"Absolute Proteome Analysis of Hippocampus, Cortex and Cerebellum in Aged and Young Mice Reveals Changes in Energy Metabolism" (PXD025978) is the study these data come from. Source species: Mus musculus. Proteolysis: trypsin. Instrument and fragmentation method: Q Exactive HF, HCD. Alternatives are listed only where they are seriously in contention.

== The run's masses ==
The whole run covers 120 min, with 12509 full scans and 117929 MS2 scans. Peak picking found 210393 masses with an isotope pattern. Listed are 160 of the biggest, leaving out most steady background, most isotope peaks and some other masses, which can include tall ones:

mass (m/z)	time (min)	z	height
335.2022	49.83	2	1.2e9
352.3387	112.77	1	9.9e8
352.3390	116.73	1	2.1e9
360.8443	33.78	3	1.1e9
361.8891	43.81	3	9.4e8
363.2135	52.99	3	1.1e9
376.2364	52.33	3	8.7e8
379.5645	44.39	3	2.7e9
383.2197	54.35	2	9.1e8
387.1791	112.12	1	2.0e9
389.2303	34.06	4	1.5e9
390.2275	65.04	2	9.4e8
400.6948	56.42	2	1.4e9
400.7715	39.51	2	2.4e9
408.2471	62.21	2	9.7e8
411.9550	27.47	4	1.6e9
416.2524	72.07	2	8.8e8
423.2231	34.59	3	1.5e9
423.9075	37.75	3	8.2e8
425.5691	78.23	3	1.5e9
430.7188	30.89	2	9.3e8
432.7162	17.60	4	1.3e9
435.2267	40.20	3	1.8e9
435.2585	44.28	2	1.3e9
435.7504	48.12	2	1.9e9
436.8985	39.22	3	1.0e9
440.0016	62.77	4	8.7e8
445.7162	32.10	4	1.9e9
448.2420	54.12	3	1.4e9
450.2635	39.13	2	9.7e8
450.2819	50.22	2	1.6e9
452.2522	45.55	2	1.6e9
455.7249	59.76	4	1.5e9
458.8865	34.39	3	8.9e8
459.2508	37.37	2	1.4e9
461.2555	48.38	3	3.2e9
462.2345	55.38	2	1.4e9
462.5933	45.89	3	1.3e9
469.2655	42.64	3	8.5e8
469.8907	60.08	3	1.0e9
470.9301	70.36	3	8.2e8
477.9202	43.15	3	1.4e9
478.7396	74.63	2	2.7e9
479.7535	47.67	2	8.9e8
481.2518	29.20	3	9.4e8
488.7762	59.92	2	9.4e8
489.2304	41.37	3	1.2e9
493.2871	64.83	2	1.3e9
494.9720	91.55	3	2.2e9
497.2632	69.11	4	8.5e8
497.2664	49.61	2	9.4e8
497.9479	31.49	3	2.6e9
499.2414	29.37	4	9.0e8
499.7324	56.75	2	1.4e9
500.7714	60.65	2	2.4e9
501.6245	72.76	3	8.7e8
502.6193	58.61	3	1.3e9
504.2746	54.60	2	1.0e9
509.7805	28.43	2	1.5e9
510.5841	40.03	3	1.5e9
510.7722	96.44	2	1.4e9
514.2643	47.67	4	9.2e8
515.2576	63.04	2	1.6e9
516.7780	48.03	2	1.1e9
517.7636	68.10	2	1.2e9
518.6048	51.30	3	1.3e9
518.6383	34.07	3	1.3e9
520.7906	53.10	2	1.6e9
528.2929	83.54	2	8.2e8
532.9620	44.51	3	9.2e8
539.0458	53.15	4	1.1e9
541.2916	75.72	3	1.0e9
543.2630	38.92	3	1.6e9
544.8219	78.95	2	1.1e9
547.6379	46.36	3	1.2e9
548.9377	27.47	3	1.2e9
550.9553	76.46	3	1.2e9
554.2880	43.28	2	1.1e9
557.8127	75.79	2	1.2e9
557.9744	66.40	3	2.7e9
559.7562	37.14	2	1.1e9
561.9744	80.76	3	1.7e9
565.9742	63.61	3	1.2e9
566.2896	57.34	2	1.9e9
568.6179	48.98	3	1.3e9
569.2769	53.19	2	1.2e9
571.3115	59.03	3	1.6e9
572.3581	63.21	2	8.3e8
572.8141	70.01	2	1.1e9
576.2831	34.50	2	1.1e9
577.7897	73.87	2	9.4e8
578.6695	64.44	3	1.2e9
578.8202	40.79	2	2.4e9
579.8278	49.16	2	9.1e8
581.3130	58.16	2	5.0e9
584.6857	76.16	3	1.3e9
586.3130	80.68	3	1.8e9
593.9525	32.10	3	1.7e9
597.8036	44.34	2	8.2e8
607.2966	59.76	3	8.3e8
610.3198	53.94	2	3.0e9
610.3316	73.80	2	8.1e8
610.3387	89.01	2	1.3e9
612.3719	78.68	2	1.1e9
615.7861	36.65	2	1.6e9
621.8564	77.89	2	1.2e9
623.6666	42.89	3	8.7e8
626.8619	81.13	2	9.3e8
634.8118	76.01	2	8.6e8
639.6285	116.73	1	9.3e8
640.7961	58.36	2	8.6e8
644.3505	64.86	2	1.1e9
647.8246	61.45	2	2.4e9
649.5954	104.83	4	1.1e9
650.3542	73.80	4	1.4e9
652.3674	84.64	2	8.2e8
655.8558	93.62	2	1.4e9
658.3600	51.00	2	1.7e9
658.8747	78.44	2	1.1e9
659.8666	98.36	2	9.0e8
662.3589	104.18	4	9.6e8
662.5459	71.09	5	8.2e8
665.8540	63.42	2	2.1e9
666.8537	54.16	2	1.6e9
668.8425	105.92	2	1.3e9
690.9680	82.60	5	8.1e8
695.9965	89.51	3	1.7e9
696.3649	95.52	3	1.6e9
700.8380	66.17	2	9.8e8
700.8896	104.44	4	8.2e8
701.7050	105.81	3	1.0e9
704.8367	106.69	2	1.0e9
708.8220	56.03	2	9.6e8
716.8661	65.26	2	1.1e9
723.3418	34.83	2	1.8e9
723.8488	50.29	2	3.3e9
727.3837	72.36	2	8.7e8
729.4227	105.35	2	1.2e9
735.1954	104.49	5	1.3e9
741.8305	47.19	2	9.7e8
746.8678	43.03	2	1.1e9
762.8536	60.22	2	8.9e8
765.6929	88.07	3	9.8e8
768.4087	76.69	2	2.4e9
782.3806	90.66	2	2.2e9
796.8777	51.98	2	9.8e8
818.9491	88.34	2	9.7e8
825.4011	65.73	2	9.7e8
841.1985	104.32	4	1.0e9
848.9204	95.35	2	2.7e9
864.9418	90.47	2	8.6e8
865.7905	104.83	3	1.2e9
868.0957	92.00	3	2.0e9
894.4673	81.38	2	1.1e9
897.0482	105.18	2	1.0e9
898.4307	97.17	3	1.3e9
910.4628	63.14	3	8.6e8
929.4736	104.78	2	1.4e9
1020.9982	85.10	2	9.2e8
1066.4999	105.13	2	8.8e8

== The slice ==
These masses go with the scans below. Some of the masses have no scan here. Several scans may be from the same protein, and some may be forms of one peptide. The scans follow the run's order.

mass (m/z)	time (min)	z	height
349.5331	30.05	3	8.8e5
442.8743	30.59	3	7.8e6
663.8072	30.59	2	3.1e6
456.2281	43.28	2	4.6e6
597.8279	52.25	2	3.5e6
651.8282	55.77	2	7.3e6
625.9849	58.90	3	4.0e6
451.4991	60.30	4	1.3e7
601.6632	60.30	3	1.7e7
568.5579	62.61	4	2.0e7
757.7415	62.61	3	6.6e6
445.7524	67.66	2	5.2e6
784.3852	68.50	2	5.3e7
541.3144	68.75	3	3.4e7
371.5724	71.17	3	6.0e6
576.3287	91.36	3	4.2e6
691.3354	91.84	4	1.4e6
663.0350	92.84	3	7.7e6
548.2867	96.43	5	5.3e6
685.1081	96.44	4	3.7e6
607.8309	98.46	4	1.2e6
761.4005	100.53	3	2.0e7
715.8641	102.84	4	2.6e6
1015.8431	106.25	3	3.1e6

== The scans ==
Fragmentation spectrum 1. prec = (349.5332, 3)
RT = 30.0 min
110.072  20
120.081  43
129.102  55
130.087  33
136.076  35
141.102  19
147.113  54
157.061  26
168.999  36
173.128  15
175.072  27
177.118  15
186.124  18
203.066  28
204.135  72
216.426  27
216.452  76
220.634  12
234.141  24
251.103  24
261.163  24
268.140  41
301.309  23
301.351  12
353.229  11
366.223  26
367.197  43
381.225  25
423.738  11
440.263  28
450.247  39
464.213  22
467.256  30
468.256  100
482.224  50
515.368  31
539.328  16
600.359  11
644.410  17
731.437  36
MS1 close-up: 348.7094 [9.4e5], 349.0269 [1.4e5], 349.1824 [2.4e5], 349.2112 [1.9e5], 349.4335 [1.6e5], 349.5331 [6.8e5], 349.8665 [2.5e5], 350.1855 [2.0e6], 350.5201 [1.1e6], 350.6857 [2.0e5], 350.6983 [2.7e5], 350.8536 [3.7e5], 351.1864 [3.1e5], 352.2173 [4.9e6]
Plausible peptides:
1. LSDSEIRVK - 0.99
Source protein: Metal transporter CNNM1 (Cnnm1, Q0GA42)
Marked peaks: 129.102 is y1-H2O | 130.087 is y1-NH3 | 147.113 is y1 | 173.128 is a2 | 366.223 is y6++ | 423.738 is y7++ | 467.256 is y8++ | 515.368 is y4 | 644.410 is y5 | 731.437 is y6

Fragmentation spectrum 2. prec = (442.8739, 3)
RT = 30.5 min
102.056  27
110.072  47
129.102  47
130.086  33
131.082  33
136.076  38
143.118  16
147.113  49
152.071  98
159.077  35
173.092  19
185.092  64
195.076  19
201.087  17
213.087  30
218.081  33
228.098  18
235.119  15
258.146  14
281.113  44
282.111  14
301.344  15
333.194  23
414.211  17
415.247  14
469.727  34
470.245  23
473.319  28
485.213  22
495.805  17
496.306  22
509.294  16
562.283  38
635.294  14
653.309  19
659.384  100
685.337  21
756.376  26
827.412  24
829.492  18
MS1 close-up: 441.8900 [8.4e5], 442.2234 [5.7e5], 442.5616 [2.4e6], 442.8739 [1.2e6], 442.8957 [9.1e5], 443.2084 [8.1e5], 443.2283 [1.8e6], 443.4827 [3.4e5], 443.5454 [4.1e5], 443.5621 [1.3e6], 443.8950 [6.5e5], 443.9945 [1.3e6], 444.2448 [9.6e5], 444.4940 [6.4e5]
Plausible peptides:
1. DPSAEAANTHWK - 0.99
Source protein: Rab3 GTPase-activating protein non-catalytic subunit (Rab3gap2, Q8BMG7)
Marked peaks: 102.056 is imm E | 110.072 is imm H | 129.102 is y1-H2O | 130.086 is y1-NH3 | 147.113 is y1 | 185.092 is a2 | 195.076 is b2-H2O | 213.087 is b2 | 282.111 is b3-H2O | 333.194 is y2 | 414.211 is y7++ | 469.727 is y8-H2O++ | 470.245 is y3 | 685.337 is y5 | 756.376 is y6 | 827.412 is y7

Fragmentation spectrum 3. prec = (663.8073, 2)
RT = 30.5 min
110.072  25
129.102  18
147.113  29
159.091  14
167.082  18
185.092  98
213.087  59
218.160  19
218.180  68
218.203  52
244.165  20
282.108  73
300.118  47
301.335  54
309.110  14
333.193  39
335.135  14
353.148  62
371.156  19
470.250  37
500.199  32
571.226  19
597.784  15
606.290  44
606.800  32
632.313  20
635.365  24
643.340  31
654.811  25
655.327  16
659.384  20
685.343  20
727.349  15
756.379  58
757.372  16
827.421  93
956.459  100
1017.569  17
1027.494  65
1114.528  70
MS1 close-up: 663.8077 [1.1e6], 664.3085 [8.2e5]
Same neutral mass as scan 2, in a different charge state and at about the same time. Shared peaks include scan 2's b2, y1, y2, y3, y5, y6 and y7.
Plausible peptides:
1. DPSAEAANTHWK - 0.99
Source protein: Rab3 GTPase-activating protein non-catalytic subunit (Rab3gap2, Q8BMG7)
Marked peaks: 110.072 is imm H | 129.102 is y1-H2O | 147.113 is y1 | 159.091 is imm W | 185.092 is a2 | 213.087 is b2 | 282.108 is b3-H2O | 300.118 is b3 | 333.193 is y2 | 353.148 is b4-H2O | 371.156 is b4 | 470.250 is y3 | 500.199 is b5 | 597.784 is y11-NH3++ | 606.290 is y11++ | 685.343 is y5 | 756.379 is y6 | 827.421 is y7 | 956.459 is y8 | 1027.494 is y9 | 1114.528 is y10

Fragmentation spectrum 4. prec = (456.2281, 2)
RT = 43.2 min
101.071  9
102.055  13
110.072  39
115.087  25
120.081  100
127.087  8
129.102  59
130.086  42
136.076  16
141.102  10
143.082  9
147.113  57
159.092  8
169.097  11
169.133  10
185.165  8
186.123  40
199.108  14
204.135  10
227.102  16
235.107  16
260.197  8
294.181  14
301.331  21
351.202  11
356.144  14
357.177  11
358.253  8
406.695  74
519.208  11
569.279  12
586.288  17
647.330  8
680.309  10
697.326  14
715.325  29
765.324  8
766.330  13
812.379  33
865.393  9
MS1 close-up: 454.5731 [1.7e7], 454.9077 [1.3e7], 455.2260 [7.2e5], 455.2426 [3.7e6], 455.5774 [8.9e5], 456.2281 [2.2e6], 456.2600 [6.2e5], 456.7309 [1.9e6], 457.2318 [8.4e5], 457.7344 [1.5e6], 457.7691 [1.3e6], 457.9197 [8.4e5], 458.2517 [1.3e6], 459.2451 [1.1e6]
Plausible peptides:
1. VPEEYFK - 0.98
Source protein: Cyclin-Y-like protein 1 (Ccnyl1, D3YUJ3)
Marked peaks: 102.055 is imm E | 120.081 is imm F | 129.102 is y1-H2O | 130.086 is y1-NH3 | 136.076 is imm Y | 147.113 is y1 | 169.133 is a2 | 199.108 is int(PE-CO) | 227.102 is int(PE) | 294.181 is y2 | 356.144 is int(PEE) | 406.695 is y6++ | 519.208 is int(PEEY) | 586.288 is y4 | 697.326 is y5-H2O | 715.325 is y5 | 812.379 is y6

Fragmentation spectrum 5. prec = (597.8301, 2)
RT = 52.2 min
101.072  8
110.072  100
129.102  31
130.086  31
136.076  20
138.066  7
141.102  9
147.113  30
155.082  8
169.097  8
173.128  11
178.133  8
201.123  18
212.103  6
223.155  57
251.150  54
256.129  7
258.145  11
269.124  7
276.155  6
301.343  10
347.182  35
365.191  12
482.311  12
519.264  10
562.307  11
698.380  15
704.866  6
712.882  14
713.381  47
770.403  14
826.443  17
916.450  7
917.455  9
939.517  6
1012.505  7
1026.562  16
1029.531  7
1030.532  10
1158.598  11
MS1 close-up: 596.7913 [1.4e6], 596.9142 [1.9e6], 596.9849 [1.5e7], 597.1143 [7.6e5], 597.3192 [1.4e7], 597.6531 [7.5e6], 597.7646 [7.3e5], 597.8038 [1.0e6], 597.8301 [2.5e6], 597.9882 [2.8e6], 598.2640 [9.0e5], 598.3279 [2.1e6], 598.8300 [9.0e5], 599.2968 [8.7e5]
Plausible peptides:
1. APSLQSEPLPR - 0.90
Source protein: Rab3 GTPase-activating protein non-catalytic subunit (Rab3gap2, Q8BMG7)
Marked peaks: 101.072 is imm Q | 141.102 is a2 | 169.097 is b2 | 256.129 is b3 | 482.311 is y4 | 562.307 is y10++ | 698.380 is y6 | 826.443 is y7 | 939.517 is y8 | 1026.562 is y9
Looks chimeric with: HLNPGLQLYRASYEK (3+), giving 147.113 is y1 | 251.150 is b2 | 276.155 is y2 | 365.191 is b3 | 519.264 is b5 | 916.450 is y7 | 1029.531 is y8

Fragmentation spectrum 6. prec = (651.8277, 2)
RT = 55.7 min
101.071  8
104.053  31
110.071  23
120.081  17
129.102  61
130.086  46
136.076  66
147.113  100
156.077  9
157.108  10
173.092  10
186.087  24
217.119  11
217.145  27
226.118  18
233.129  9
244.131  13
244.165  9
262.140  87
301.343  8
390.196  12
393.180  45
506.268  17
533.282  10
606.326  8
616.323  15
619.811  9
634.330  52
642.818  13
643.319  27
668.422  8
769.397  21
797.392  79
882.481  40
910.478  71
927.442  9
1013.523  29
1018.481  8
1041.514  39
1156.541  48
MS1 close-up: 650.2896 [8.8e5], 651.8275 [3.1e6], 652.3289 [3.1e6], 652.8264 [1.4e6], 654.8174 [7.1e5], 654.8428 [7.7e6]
Plausible peptides:
1. RFSAATYLMDK - 0.99
Source protein: Rab3 GTPase-activating protein non-catalytic subunit (Rab3gap2, Q8BMG7)
Marked peaks: 104.053 is imm M | 120.081 is imm F | 129.102 is y1-H2O | 130.086 is y1-NH3 | 136.076 is imm Y | 147.113 is y1 | 173.092 is int(AT) | 244.131 is y2-H2O | 262.140 is y2 | 390.196 is b7-H2O++ | 393.180 is y3 | 506.268 is y4 | 533.282 is b5 | 616.323 is b6-H2O | 634.330 is b6 | 642.818 is precursor-H2O++ | 643.319 is precursor-NH3++ | 769.397 is a7 | 797.392 is b7 | 882.481 is a8 | 910.478 is b8 | 1013.523 is a9 | 1041.514 is b9 | 1156.541 is b10

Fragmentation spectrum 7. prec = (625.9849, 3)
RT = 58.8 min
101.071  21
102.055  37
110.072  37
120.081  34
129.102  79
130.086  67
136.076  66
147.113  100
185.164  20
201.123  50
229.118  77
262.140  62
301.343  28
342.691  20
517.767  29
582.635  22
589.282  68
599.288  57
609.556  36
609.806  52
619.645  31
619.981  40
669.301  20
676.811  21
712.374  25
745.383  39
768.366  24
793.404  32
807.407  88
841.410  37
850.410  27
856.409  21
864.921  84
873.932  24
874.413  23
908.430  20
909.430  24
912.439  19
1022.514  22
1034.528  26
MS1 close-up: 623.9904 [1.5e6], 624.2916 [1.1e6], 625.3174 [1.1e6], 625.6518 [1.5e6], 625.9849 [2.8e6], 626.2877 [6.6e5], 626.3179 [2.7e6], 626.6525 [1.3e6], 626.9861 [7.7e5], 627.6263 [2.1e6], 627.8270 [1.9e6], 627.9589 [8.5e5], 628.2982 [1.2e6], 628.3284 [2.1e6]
Plausible peptides:
1. ERAQNLEAISRLCEDK at M+1 - 0.90
Source protein: Cyclin-Y-like protein 1 (Ccnyl1, D3YUJ3)
Marked peaks: 101.071 is imm Q | 102.055 is a1 | 129.102 is y1-H2O | 130.086 is y1-NH3 | 147.113 is y1 | 201.123 is int(IS) | 262.140 is y2 | 517.767 is y9++ | 582.635 is y15+++ | 599.288 is b5 | 619.645 is precursor-H2O+++ | 619.981 is precursor-NH3+++ | 712.374 is b6 | 807.407 is b14++ | 841.410 is b7 | 850.410 is y7 | 856.409 is b15-NH3++ | 864.921 is b15++ | 1034.528 is y9

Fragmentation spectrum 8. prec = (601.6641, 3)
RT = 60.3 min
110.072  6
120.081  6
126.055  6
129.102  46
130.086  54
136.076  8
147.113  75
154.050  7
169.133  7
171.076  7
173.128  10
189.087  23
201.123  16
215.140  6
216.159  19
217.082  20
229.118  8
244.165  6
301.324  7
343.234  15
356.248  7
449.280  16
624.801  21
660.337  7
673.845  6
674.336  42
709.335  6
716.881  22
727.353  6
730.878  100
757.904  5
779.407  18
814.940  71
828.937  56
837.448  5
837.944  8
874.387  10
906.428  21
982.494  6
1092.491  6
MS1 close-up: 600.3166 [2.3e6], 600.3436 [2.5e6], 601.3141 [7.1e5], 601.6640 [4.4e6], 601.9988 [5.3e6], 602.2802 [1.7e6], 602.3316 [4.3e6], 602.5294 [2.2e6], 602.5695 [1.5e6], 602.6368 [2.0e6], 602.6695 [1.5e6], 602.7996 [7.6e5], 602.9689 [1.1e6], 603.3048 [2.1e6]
Plausible peptides:
1. ATVRFSEDADRVLPVK - 0.90
Source protein: Rab3 GTPase-activating protein non-catalytic subunit (Rab3gap2, Q8BMG7)
Marked peaks: 120.081 is imm F | 129.102 is y1-H2O | 130.086 is y1-NH3 | 147.113 is y1 | 173.128 is int(TV-CO) | 189.087 is int(SE-CO) | 201.123 is int(TV) | 217.082 is int(SE) | 244.165 is a3 | 343.234 is y3 | 356.248 is y6++ | 449.280 is y8++ | 624.801 is b11++ | 674.336 is b12++ | 730.878 is b13++ | 757.904 is y13-NH3++ | 779.407 is b14++ | 828.937 is b15++ | 906.428 is b8 | 1092.491 is b10

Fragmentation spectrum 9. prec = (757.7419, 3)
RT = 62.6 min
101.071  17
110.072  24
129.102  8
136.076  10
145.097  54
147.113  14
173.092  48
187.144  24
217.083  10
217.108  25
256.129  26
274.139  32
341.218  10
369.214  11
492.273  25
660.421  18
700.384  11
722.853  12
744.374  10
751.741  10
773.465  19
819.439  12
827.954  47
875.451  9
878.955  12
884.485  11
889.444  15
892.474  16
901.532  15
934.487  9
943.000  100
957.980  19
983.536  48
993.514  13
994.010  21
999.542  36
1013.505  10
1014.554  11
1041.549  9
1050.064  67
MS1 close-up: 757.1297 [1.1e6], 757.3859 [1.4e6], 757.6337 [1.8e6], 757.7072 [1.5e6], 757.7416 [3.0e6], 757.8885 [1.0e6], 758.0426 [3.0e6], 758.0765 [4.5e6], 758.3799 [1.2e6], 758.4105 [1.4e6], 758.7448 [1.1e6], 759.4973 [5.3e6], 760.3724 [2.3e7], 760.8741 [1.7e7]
Plausible peptides:
1. TATITEPRGNEEAQIFRPLK - 0.90
Source protein: 116 kDa U5 small nuclear ribonucleoprotein component (Eftud2, O08810)
Marked peaks: 101.071 is imm Q | 129.102 is y1-H2O | 145.097 is a2 | 147.113 is y1 | 173.092 is b2 | 256.129 is b3-H2O | 274.139 is b3 | 369.214 is b4-H2O | 660.421 is y5 | 700.384 is y18+++ | 751.741 is precursor-H2O+++ | 819.439 is y14-NH3++ | 827.954 is y14++ | 892.474 is y15++ | 934.487 is y16-NH3++ | 943.000 is y16++ | 957.980 is b17++ | 999.542 is y17++ | 1050.064 is y18++

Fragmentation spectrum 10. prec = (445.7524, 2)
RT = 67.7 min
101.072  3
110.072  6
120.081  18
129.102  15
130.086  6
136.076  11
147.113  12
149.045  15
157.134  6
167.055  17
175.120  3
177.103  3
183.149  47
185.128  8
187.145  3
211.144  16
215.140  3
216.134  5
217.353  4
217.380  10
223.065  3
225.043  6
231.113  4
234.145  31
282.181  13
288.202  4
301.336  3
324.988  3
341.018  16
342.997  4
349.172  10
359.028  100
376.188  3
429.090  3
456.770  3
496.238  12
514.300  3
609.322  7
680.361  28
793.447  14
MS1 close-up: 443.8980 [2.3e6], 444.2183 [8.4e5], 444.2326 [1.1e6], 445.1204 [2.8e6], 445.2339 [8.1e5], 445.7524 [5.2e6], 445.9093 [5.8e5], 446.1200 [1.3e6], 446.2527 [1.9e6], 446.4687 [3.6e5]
Plausible peptides:
1. PLALFDSK - 0.99
Source protein: Rab3 GTPase-activating protein non-catalytic subunit (Rab3gap2, Q8BMG7)
Marked peaks: 120.081 is imm F | 129.102 is y1-H2O | 130.086 is y1-NH3 | 147.113 is y1 | 157.134 is int(LA-CO) | 183.149 is a2 | 185.128 is int(LA) | 211.144 is b2 | 216.134 is y2-H2O | 234.145 is y2 | 282.181 is b3 | 349.172 is y3 | 376.188 is int(LFD) | 496.238 is y4 | 609.322 is y5 | 680.361 is y6 | 793.447 is y7

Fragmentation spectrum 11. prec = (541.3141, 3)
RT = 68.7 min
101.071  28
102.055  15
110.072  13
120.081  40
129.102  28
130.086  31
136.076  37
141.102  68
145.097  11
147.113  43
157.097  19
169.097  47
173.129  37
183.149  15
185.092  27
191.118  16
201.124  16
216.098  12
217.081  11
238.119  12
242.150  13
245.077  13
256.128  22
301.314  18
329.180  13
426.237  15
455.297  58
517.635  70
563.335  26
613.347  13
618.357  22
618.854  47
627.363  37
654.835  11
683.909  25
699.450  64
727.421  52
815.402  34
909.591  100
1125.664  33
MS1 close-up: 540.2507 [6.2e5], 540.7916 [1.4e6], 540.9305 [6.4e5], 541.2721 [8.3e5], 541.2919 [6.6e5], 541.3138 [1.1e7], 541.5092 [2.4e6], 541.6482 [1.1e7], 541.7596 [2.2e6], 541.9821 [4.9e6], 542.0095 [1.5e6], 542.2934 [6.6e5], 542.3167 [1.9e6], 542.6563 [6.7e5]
Against scan 5, the neutral mass is about 427.27 Da heavier. The peaks in common include that scan's b2 and b3. Moved by the same mass: scan 5's y4 to 909.591 (y8 here), y6 to 1125.664 (y10 here).
Plausible peptides:
1. APSLQSEPLPRLSVK - 0.99
Source protein: Rab3 GTPase-activating protein non-catalytic subunit (Rab3gap2, Q8BMG7)
Marked peaks: 101.071 is imm Q | 102.055 is imm E | 129.102 is y1-H2O | 130.086 is y1-NH3 | 141.102 is a2 | 147.113 is y1 | 157.097 is int(PS-CO) | 169.097 is b2 | 173.129 is int(SL-CO) | 185.092 is int(PS) | 201.124 is int(SL) | 216.098 is int(QS) | 217.081 is int(SE) | 238.119 is b3-H2O | 242.150 is int(LQ) | 256.128 is b3 | 329.180 is int(SLQ) | 426.237 is int(PSLQ) | 455.297 is y8++ | 517.635 is y14+++ | 563.335 is y10++ | 618.357 is y11-H2O++ | 618.854 is y11-NH3++ | 627.363 is y11++ | 683.909 is y12++ | 699.450 is y6 | 727.421 is y13++ | 909.591 is y8 | 1125.664 is y10

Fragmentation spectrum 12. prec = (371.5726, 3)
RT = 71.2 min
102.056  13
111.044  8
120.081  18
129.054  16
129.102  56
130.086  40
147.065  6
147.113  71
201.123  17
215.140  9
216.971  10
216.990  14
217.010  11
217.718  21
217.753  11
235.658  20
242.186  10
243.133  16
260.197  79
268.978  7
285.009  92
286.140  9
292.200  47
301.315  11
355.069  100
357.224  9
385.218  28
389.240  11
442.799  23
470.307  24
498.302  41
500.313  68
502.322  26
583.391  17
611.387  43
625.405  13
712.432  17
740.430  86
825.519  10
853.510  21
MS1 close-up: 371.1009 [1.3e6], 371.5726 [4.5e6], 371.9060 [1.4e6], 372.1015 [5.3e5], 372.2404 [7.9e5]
Plausible peptides:
1. IDRLILELK - 0.99
Source protein: 116 kDa U5 small nuclear ribonucleoprotein component (Eftud2, O08810)
Marked peaks: 102.056 is imm E | 129.102 is y1-H2O | 130.086 is y1-NH3 | 147.113 is y1 | 201.123 is a2 | 215.140 is int(LE-CO) | 242.186 is y2-H2O | 243.133 is int(LE) | 260.197 is y2 | 357.224 is a3 | 385.218 is b3 | 389.240 is y3 | 442.799 is y7++ | 470.307 is a4 | 498.302 is b4 | 500.313 is y8++ | 502.322 is y4 | 583.391 is a5 | 611.387 is b5 | 825.519 is a7 | 853.510 is b7

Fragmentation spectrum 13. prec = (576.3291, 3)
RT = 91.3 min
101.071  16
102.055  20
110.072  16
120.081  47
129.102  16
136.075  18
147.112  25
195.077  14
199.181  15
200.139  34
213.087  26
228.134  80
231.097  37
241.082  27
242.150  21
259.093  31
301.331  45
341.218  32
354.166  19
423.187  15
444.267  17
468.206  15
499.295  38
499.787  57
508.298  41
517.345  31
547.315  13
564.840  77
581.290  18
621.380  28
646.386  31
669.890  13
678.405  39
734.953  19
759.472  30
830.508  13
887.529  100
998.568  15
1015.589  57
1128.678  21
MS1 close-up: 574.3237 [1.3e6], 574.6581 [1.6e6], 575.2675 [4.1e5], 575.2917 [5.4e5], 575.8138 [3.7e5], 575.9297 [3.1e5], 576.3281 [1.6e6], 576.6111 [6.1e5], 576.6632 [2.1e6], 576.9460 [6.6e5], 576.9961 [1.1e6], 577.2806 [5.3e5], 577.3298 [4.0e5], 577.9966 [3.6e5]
Plausible peptides:
1. EELNIIQGALELRTK - 0.99
Source protein: Metal transporter CNNM1 (Cnnm1, Q0GA42) (or a close relative)
Marked peaks: 101.071 is imm Q | 102.055 is a1 | 129.102 is y1-H2O | 147.112 is y1 | 200.139 is int(LN-CO) | 228.134 is int(LN) | 231.097 is a2 | 241.082 is b2-H2O | 242.150 is int(IQ) | 259.093 is b2 | 341.218 is int(LNI) | 354.166 is b3-H2O | 444.267 is y8++ | 468.206 is b4-H2O | 499.295 is y9-H2O++ | 499.787 is y9-NH3++ | 508.298 is y9++ | 517.345 is y4 | 564.840 is y10++ | 581.290 is b5-H2O | 621.380 is y11++ | 646.386 is y5 | 669.890 is y12-NH3++ | 678.405 is y12++ | 734.953 is y13++ | 759.472 is y6 | 830.508 is y7 | 887.529 is y8 | 998.568 is y9-NH3 | 1015.589 is y9 | 1128.678 is y10

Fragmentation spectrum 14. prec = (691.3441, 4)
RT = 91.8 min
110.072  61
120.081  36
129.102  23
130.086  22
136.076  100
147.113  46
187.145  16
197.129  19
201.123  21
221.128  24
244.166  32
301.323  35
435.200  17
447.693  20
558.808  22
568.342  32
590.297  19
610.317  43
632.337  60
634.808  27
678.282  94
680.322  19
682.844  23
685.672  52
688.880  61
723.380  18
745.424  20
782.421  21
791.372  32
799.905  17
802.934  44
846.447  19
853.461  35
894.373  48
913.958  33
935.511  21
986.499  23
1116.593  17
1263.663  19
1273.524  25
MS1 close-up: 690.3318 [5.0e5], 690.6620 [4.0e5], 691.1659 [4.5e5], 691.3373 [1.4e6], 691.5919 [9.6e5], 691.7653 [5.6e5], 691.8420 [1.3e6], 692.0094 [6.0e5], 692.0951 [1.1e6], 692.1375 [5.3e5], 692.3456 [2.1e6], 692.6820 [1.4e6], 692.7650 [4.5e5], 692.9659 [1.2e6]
Plausible peptides:
1. RYDQDLCYTDILFTEQERGVGIK - 0.99
Source protein: 116 kDa U5 small nuclear ribonucleoprotein component (Eftud2, O08810)
Marked peaks: 120.081 is imm F | 129.102 is y1-H2O | 130.086 is y1-NH3 | 136.076 is imm Y | 147.113 is y1 | 435.200 is b3 | 447.693 is b7++ | 558.808 is y10++ | 632.337 is y11++ | 678.282 is b5 | 688.880 is y12++ | 745.424 is y13++ | 791.372 is b6 | 802.934 is y14++ | 853.461 is y15++ | 894.373 is b7 | 986.499 is y17++ | 1116.593 is y10 | 1263.663 is y11 | 1273.524 is b10

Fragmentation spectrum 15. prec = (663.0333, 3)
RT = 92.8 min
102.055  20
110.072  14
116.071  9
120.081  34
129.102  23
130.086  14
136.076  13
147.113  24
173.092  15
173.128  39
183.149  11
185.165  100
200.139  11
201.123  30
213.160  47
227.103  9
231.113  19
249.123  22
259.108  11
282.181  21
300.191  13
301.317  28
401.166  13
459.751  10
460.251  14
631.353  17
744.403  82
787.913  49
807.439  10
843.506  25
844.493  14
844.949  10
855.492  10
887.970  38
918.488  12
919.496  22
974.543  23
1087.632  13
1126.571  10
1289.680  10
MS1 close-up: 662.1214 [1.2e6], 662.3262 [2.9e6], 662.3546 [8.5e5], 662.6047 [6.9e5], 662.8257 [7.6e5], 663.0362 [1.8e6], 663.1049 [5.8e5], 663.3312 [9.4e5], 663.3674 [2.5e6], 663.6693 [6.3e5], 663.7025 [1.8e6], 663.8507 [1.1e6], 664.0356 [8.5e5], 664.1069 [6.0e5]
Plausible peptides:
1. VLSLSPTSDLMVIAREQK - 0.99
Source protein: Rab3 GTPase-activating protein non-catalytic subunit (Rab3gap2, Q8BMG7)
Marked peaks: 102.055 is imm E | 129.102 is y1-H2O | 130.086 is y1-NH3 | 147.113 is y1 | 173.128 is int(LS-CO) | 185.165 is a2 | 201.123 is int(LS) | 213.160 is b2 | 282.181 is b3-H2O | 300.191 is b3 | 401.166 is int(PTSD) | 631.353 is y5 | 744.403 is y13++ | 787.913 is y14++ | 843.506 is y7 | 887.970 is y16++ | 974.543 is y8 | 1087.632 is y9 | 1126.571 is b11-H2O | 1289.680 is y11

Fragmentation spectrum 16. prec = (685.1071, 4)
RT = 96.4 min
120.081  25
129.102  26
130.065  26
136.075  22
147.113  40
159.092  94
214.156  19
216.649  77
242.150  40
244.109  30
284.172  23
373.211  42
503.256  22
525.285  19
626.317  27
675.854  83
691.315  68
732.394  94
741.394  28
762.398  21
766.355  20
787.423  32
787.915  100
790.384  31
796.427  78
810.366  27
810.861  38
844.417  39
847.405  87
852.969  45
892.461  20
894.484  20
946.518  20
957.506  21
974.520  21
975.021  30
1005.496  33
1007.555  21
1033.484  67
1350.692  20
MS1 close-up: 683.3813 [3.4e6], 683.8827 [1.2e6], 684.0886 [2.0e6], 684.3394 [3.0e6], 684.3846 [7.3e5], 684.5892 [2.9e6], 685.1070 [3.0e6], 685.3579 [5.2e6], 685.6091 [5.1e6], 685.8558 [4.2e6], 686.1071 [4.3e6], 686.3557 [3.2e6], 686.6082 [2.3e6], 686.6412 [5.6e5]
Plausible peptides:
1. GYRDAQVGWIQIVEDLHERVPEK - 0.99
Source protein: Rab3 GTPase-activating protein non-catalytic subunit (Rab3gap2, Q8BMG7)
Marked peaks: 129.102 is y1-H2O | 136.075 is imm Y | 147.113 is y1 | 159.092 is imm W | 214.156 is int(IQ-CO) | 242.150 is int(IQ) | 244.109 is int(GW) | 373.211 is y3 | 626.317 is y10++ | 675.854 is y11++ | 691.315 is b6 | 732.394 is y12++ | 787.423 is y13-H2O++ | 787.915 is y13-NH3++ | 790.384 is b7 | 796.427 is y13++ | 847.405 is b8 | 852.969 is y14++ | 894.484 is y7 | 974.520 is y16++ | 975.021 is y16++ M+1 | 1005.496 is a9 | 1007.555 is y8 | 1033.484 is b9 | 1350.692 is y11

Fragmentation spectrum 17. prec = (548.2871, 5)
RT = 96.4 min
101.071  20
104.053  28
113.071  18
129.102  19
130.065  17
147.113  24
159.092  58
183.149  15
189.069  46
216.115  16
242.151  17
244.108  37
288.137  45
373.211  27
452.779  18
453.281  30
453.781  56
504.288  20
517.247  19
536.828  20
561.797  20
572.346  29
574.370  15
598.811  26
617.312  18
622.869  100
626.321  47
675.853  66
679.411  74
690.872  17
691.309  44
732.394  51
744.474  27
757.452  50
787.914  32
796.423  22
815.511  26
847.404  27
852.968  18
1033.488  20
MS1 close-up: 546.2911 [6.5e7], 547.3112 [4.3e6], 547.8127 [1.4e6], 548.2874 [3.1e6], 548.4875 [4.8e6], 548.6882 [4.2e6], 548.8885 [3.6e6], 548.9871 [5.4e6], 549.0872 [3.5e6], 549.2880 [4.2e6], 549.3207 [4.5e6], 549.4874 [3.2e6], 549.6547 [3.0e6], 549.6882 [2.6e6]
The same neutral mass as scan 16, in a different charge state and at about the same time. Recurring here: scan 16's b9, y1, y3, y10++, y11++, y12++, y13++ and y14++.
Plausible peptides:
1. GYRDAQVGWIQIVEDLHERVPEK - 0.99
Source protein: Rab3 GTPase-activating protein non-catalytic subunit (Rab3gap2, Q8BMG7)
Marked peaks: 101.071 is imm Q | 129.102 is y1-H2O | 147.113 is y1 | 159.092 is imm W | 216.115 is int(GW-CO) | 242.151 is int(IQ) | 244.108 is int(GW) | 373.211 is y3 | 504.288 is y8++ | 517.247 is b9++ | 561.797 is y9++ | 617.312 is y10-H2O++ | 626.321 is y10++ | 675.853 is y11++ | 691.309 is b6 | 732.394 is y12++ | 787.914 is y13-NH3++ | 796.423 is y13++ | 847.404 is b8 | 852.968 is y14++ | 1033.488 is b9
Looks chimeric with: MGVITASGLAGLLSARK (3+), giving 189.069 is b2 | 288.137 is b3 | 574.370 is y5 | 744.474 is y7 | 815.511 is y8

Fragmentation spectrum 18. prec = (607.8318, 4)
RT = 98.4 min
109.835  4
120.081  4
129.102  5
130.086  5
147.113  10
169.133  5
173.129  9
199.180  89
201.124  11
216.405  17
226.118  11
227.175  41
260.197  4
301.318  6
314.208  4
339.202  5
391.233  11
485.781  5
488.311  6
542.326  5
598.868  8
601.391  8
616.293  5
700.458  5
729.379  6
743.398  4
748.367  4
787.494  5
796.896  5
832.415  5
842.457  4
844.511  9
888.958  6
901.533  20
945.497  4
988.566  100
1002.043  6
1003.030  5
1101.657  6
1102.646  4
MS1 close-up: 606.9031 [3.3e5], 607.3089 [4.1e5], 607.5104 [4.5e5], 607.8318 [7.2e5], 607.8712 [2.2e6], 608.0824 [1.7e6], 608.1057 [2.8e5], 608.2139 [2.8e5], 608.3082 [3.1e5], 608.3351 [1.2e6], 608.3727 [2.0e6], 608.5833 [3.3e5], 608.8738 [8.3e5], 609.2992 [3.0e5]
Plausible peptides:
1. ISPQLLLATHRFMATEVEPFK - 0.90
Source protein: Metal transporter CNNM1 (Cnnm1, Q0GA42)
Marked peaks: 120.081 is imm F | 129.102 is y1-H2O | 130.086 is y1-NH3 | 147.113 is y1 | 173.129 is a2 | 201.124 is b2 | 391.233 is y3 | 743.398 is y19+++ | 796.896 is y13++ | 832.415 is y14++ | 888.958 is y15++ | 945.497 is y16++ | 1002.043 is y17++
Looks chimeric with: LLSGGSVLDIIK (2+), giving 227.175 is b2 | 260.197 is y2 | 314.208 is b3 | 488.311 is y4 | 601.391 is y5 | 700.458 is y6 | 787.494 is y7 | 842.457 is b9 | 844.511 is y8 | 901.533 is y9 | 988.566 is y10 | 1101.657 is y11

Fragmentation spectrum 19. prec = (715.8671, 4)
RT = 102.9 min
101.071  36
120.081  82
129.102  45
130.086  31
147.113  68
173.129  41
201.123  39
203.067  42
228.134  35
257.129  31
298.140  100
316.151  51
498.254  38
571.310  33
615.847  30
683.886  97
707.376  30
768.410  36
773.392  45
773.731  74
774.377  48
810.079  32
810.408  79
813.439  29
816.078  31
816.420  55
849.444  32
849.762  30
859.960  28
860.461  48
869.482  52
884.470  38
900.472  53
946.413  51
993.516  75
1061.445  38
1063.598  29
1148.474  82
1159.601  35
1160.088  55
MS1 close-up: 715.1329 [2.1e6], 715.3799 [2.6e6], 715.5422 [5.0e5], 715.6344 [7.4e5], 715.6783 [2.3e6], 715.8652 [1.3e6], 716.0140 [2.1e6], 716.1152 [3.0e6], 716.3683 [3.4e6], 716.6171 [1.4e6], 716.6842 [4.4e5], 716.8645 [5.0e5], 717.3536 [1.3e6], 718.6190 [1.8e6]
Plausible peptides:
1. DSIVQGFQWGTREGPLCDELIRNVK - 0.90
Source protein: 116 kDa U5 small nuclear ribonucleoprotein component (Eftud2, O08810)
Marked peaks: 101.071 is imm Q | 120.081 is imm F | 129.102 is y1-H2O | 130.086 is y1-NH3 | 147.113 is y1 | 203.067 is b2 | 298.140 is b3-H2O | 316.151 is b3 | 773.392 is y20+++ | 773.731 is y20+++ M+1 | 816.078 is y21+++ | 816.420 is y21+++ M+1 | 900.472 is y16++ | 993.516 is y17++ | 1159.601 is y20++
Looks chimeric with: VTEQLIEAISNGDFESYTK (3+), giving 201.123 is b2 | 498.254 is y4 | 571.310 is b5 | 813.439 is b7 | 884.470 is b8 | 946.413 is y8

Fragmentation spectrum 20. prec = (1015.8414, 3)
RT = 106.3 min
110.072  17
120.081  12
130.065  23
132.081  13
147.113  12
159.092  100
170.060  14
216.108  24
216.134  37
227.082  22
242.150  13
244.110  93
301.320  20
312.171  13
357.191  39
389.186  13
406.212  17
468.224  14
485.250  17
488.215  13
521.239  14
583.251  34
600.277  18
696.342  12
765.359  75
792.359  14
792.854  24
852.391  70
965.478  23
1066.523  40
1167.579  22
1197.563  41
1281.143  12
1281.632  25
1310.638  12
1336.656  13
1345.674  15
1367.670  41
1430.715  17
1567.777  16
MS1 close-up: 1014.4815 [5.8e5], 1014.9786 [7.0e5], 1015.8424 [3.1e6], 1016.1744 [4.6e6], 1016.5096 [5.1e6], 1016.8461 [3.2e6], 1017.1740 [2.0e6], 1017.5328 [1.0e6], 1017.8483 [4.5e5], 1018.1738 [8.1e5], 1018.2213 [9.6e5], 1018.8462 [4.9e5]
Plausible peptides:
1. WGLQDIDTIIDHASIGIMTLSPFDQMK - 0.99
Source protein: a variant or close relative of Rab3 GTPase-activating protein non-catalytic subunit (Rab3gap2, Q8BMG7)
Marked peaks: 110.072 is imm H | 120.081 is imm F | 147.113 is y1 | 159.092 is imm W | 242.150 is int(LQ) | 244.110 is b2 | 357.191 is b3 | 389.186 is y3-NH3 | 406.212 is y3 | 468.224 is b4-NH3 | 485.250 is b4 | 488.215 is int(PFDQ) | 521.239 is y4 | 583.251 is b5-NH3 | 600.277 is b5 | 765.359 is y6 | 852.391 is y7 | 965.478 is y8 | 1066.523 is y9 | 1197.563 is y10 | 1281.143 is y23++ | 1310.638 is y11 | 1336.656 is y24-NH3++ | 1367.670 is y12 | 1567.777 is y14

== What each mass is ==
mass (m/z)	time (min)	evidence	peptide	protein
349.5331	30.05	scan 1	LSDSEIRVK	Cnnm1
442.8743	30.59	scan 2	DPSAEAANTHWK	Rab3gap2
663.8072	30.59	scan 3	DPSAEAANTHWK	Rab3gap2
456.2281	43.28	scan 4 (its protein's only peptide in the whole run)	VPEEYFK	Ccnyl1 (rests on one peptide)
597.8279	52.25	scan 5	APSLQSEPLPR	Rab3gap2
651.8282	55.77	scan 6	RFSAATYLMDK	Rab3gap2
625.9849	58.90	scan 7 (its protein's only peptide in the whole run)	ERAQNLEAISRLCEDK at M+1	Ccnyl1 (rests on one peptide)
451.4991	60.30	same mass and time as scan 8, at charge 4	ATVRFSEDADRVLPVK	Rab3gap2
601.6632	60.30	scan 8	ATVRFSEDADRVLPVK	Rab3gap2
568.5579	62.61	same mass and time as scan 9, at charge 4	TATITEPRGNEEAQIFRPLK	Eftud2
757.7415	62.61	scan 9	TATITEPRGNEEAQIFRPLK	Eftud2
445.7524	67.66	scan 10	PLALFDSK	Rab3gap2
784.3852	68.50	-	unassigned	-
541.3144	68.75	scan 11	APSLQSEPLPRLSVK	Rab3gap2
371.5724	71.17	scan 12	IDRLILELK	Eftud2
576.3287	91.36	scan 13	EELNIIQGALELRTK	Cnnm1 (or a close relative)
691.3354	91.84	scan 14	RYDQDLCYTDILFTEQERGVGIK	Eftud2
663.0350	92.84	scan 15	VLSLSPTSDLMVIAREQK	Rab3gap2
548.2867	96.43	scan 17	GYRDAQVGWIQIVEDLHERVPEK	Rab3gap2
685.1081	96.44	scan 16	GYRDAQVGWIQIVEDLHERVPEK	Rab3gap2
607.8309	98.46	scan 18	ISPQLLLATHRFMATEVEPFK	Cnnm1
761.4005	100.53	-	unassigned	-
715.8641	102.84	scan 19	DSIVQGFQWGTREGPLCDELIRNVK	Eftud2
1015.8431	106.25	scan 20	WGLQDIDTIIDHASIGIMTLSPFDQMK	a variant or close relative of Rab3gap2

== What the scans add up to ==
- Scans 1, 13 and 18: 3 peptides of Metal transporter CNNM1 (Cnnm1, Q0GA42). These scans cover residues 413-427 and 596-625 of its 951 residues. 1 of the peptides could also come from a close relative.
- Scans 2, 3, 5, 6, 8, 10, 11, 15, 16, 17 and 20: 9 peptides of Rab3 GTPase-activating protein non-catalytic subunit (Rab3gap2, Q8BMG7) or of its close relatives.
- Scans 4 and 7: 2 peptides of Cyclin-Y-like protein 1 (Ccnyl1, D3YUJ3). These scans cover residues 183-189 and 323-338 of its 367 residues.
- Scans 9, 12, 14 and 19: 4 peptides of 116 kDa U5 small nuclear ribonucleoprotein component (Eftud2, O08810). These scans cover residues 159-181, 259-267, 561-580 and 763-787 of its 971 residues.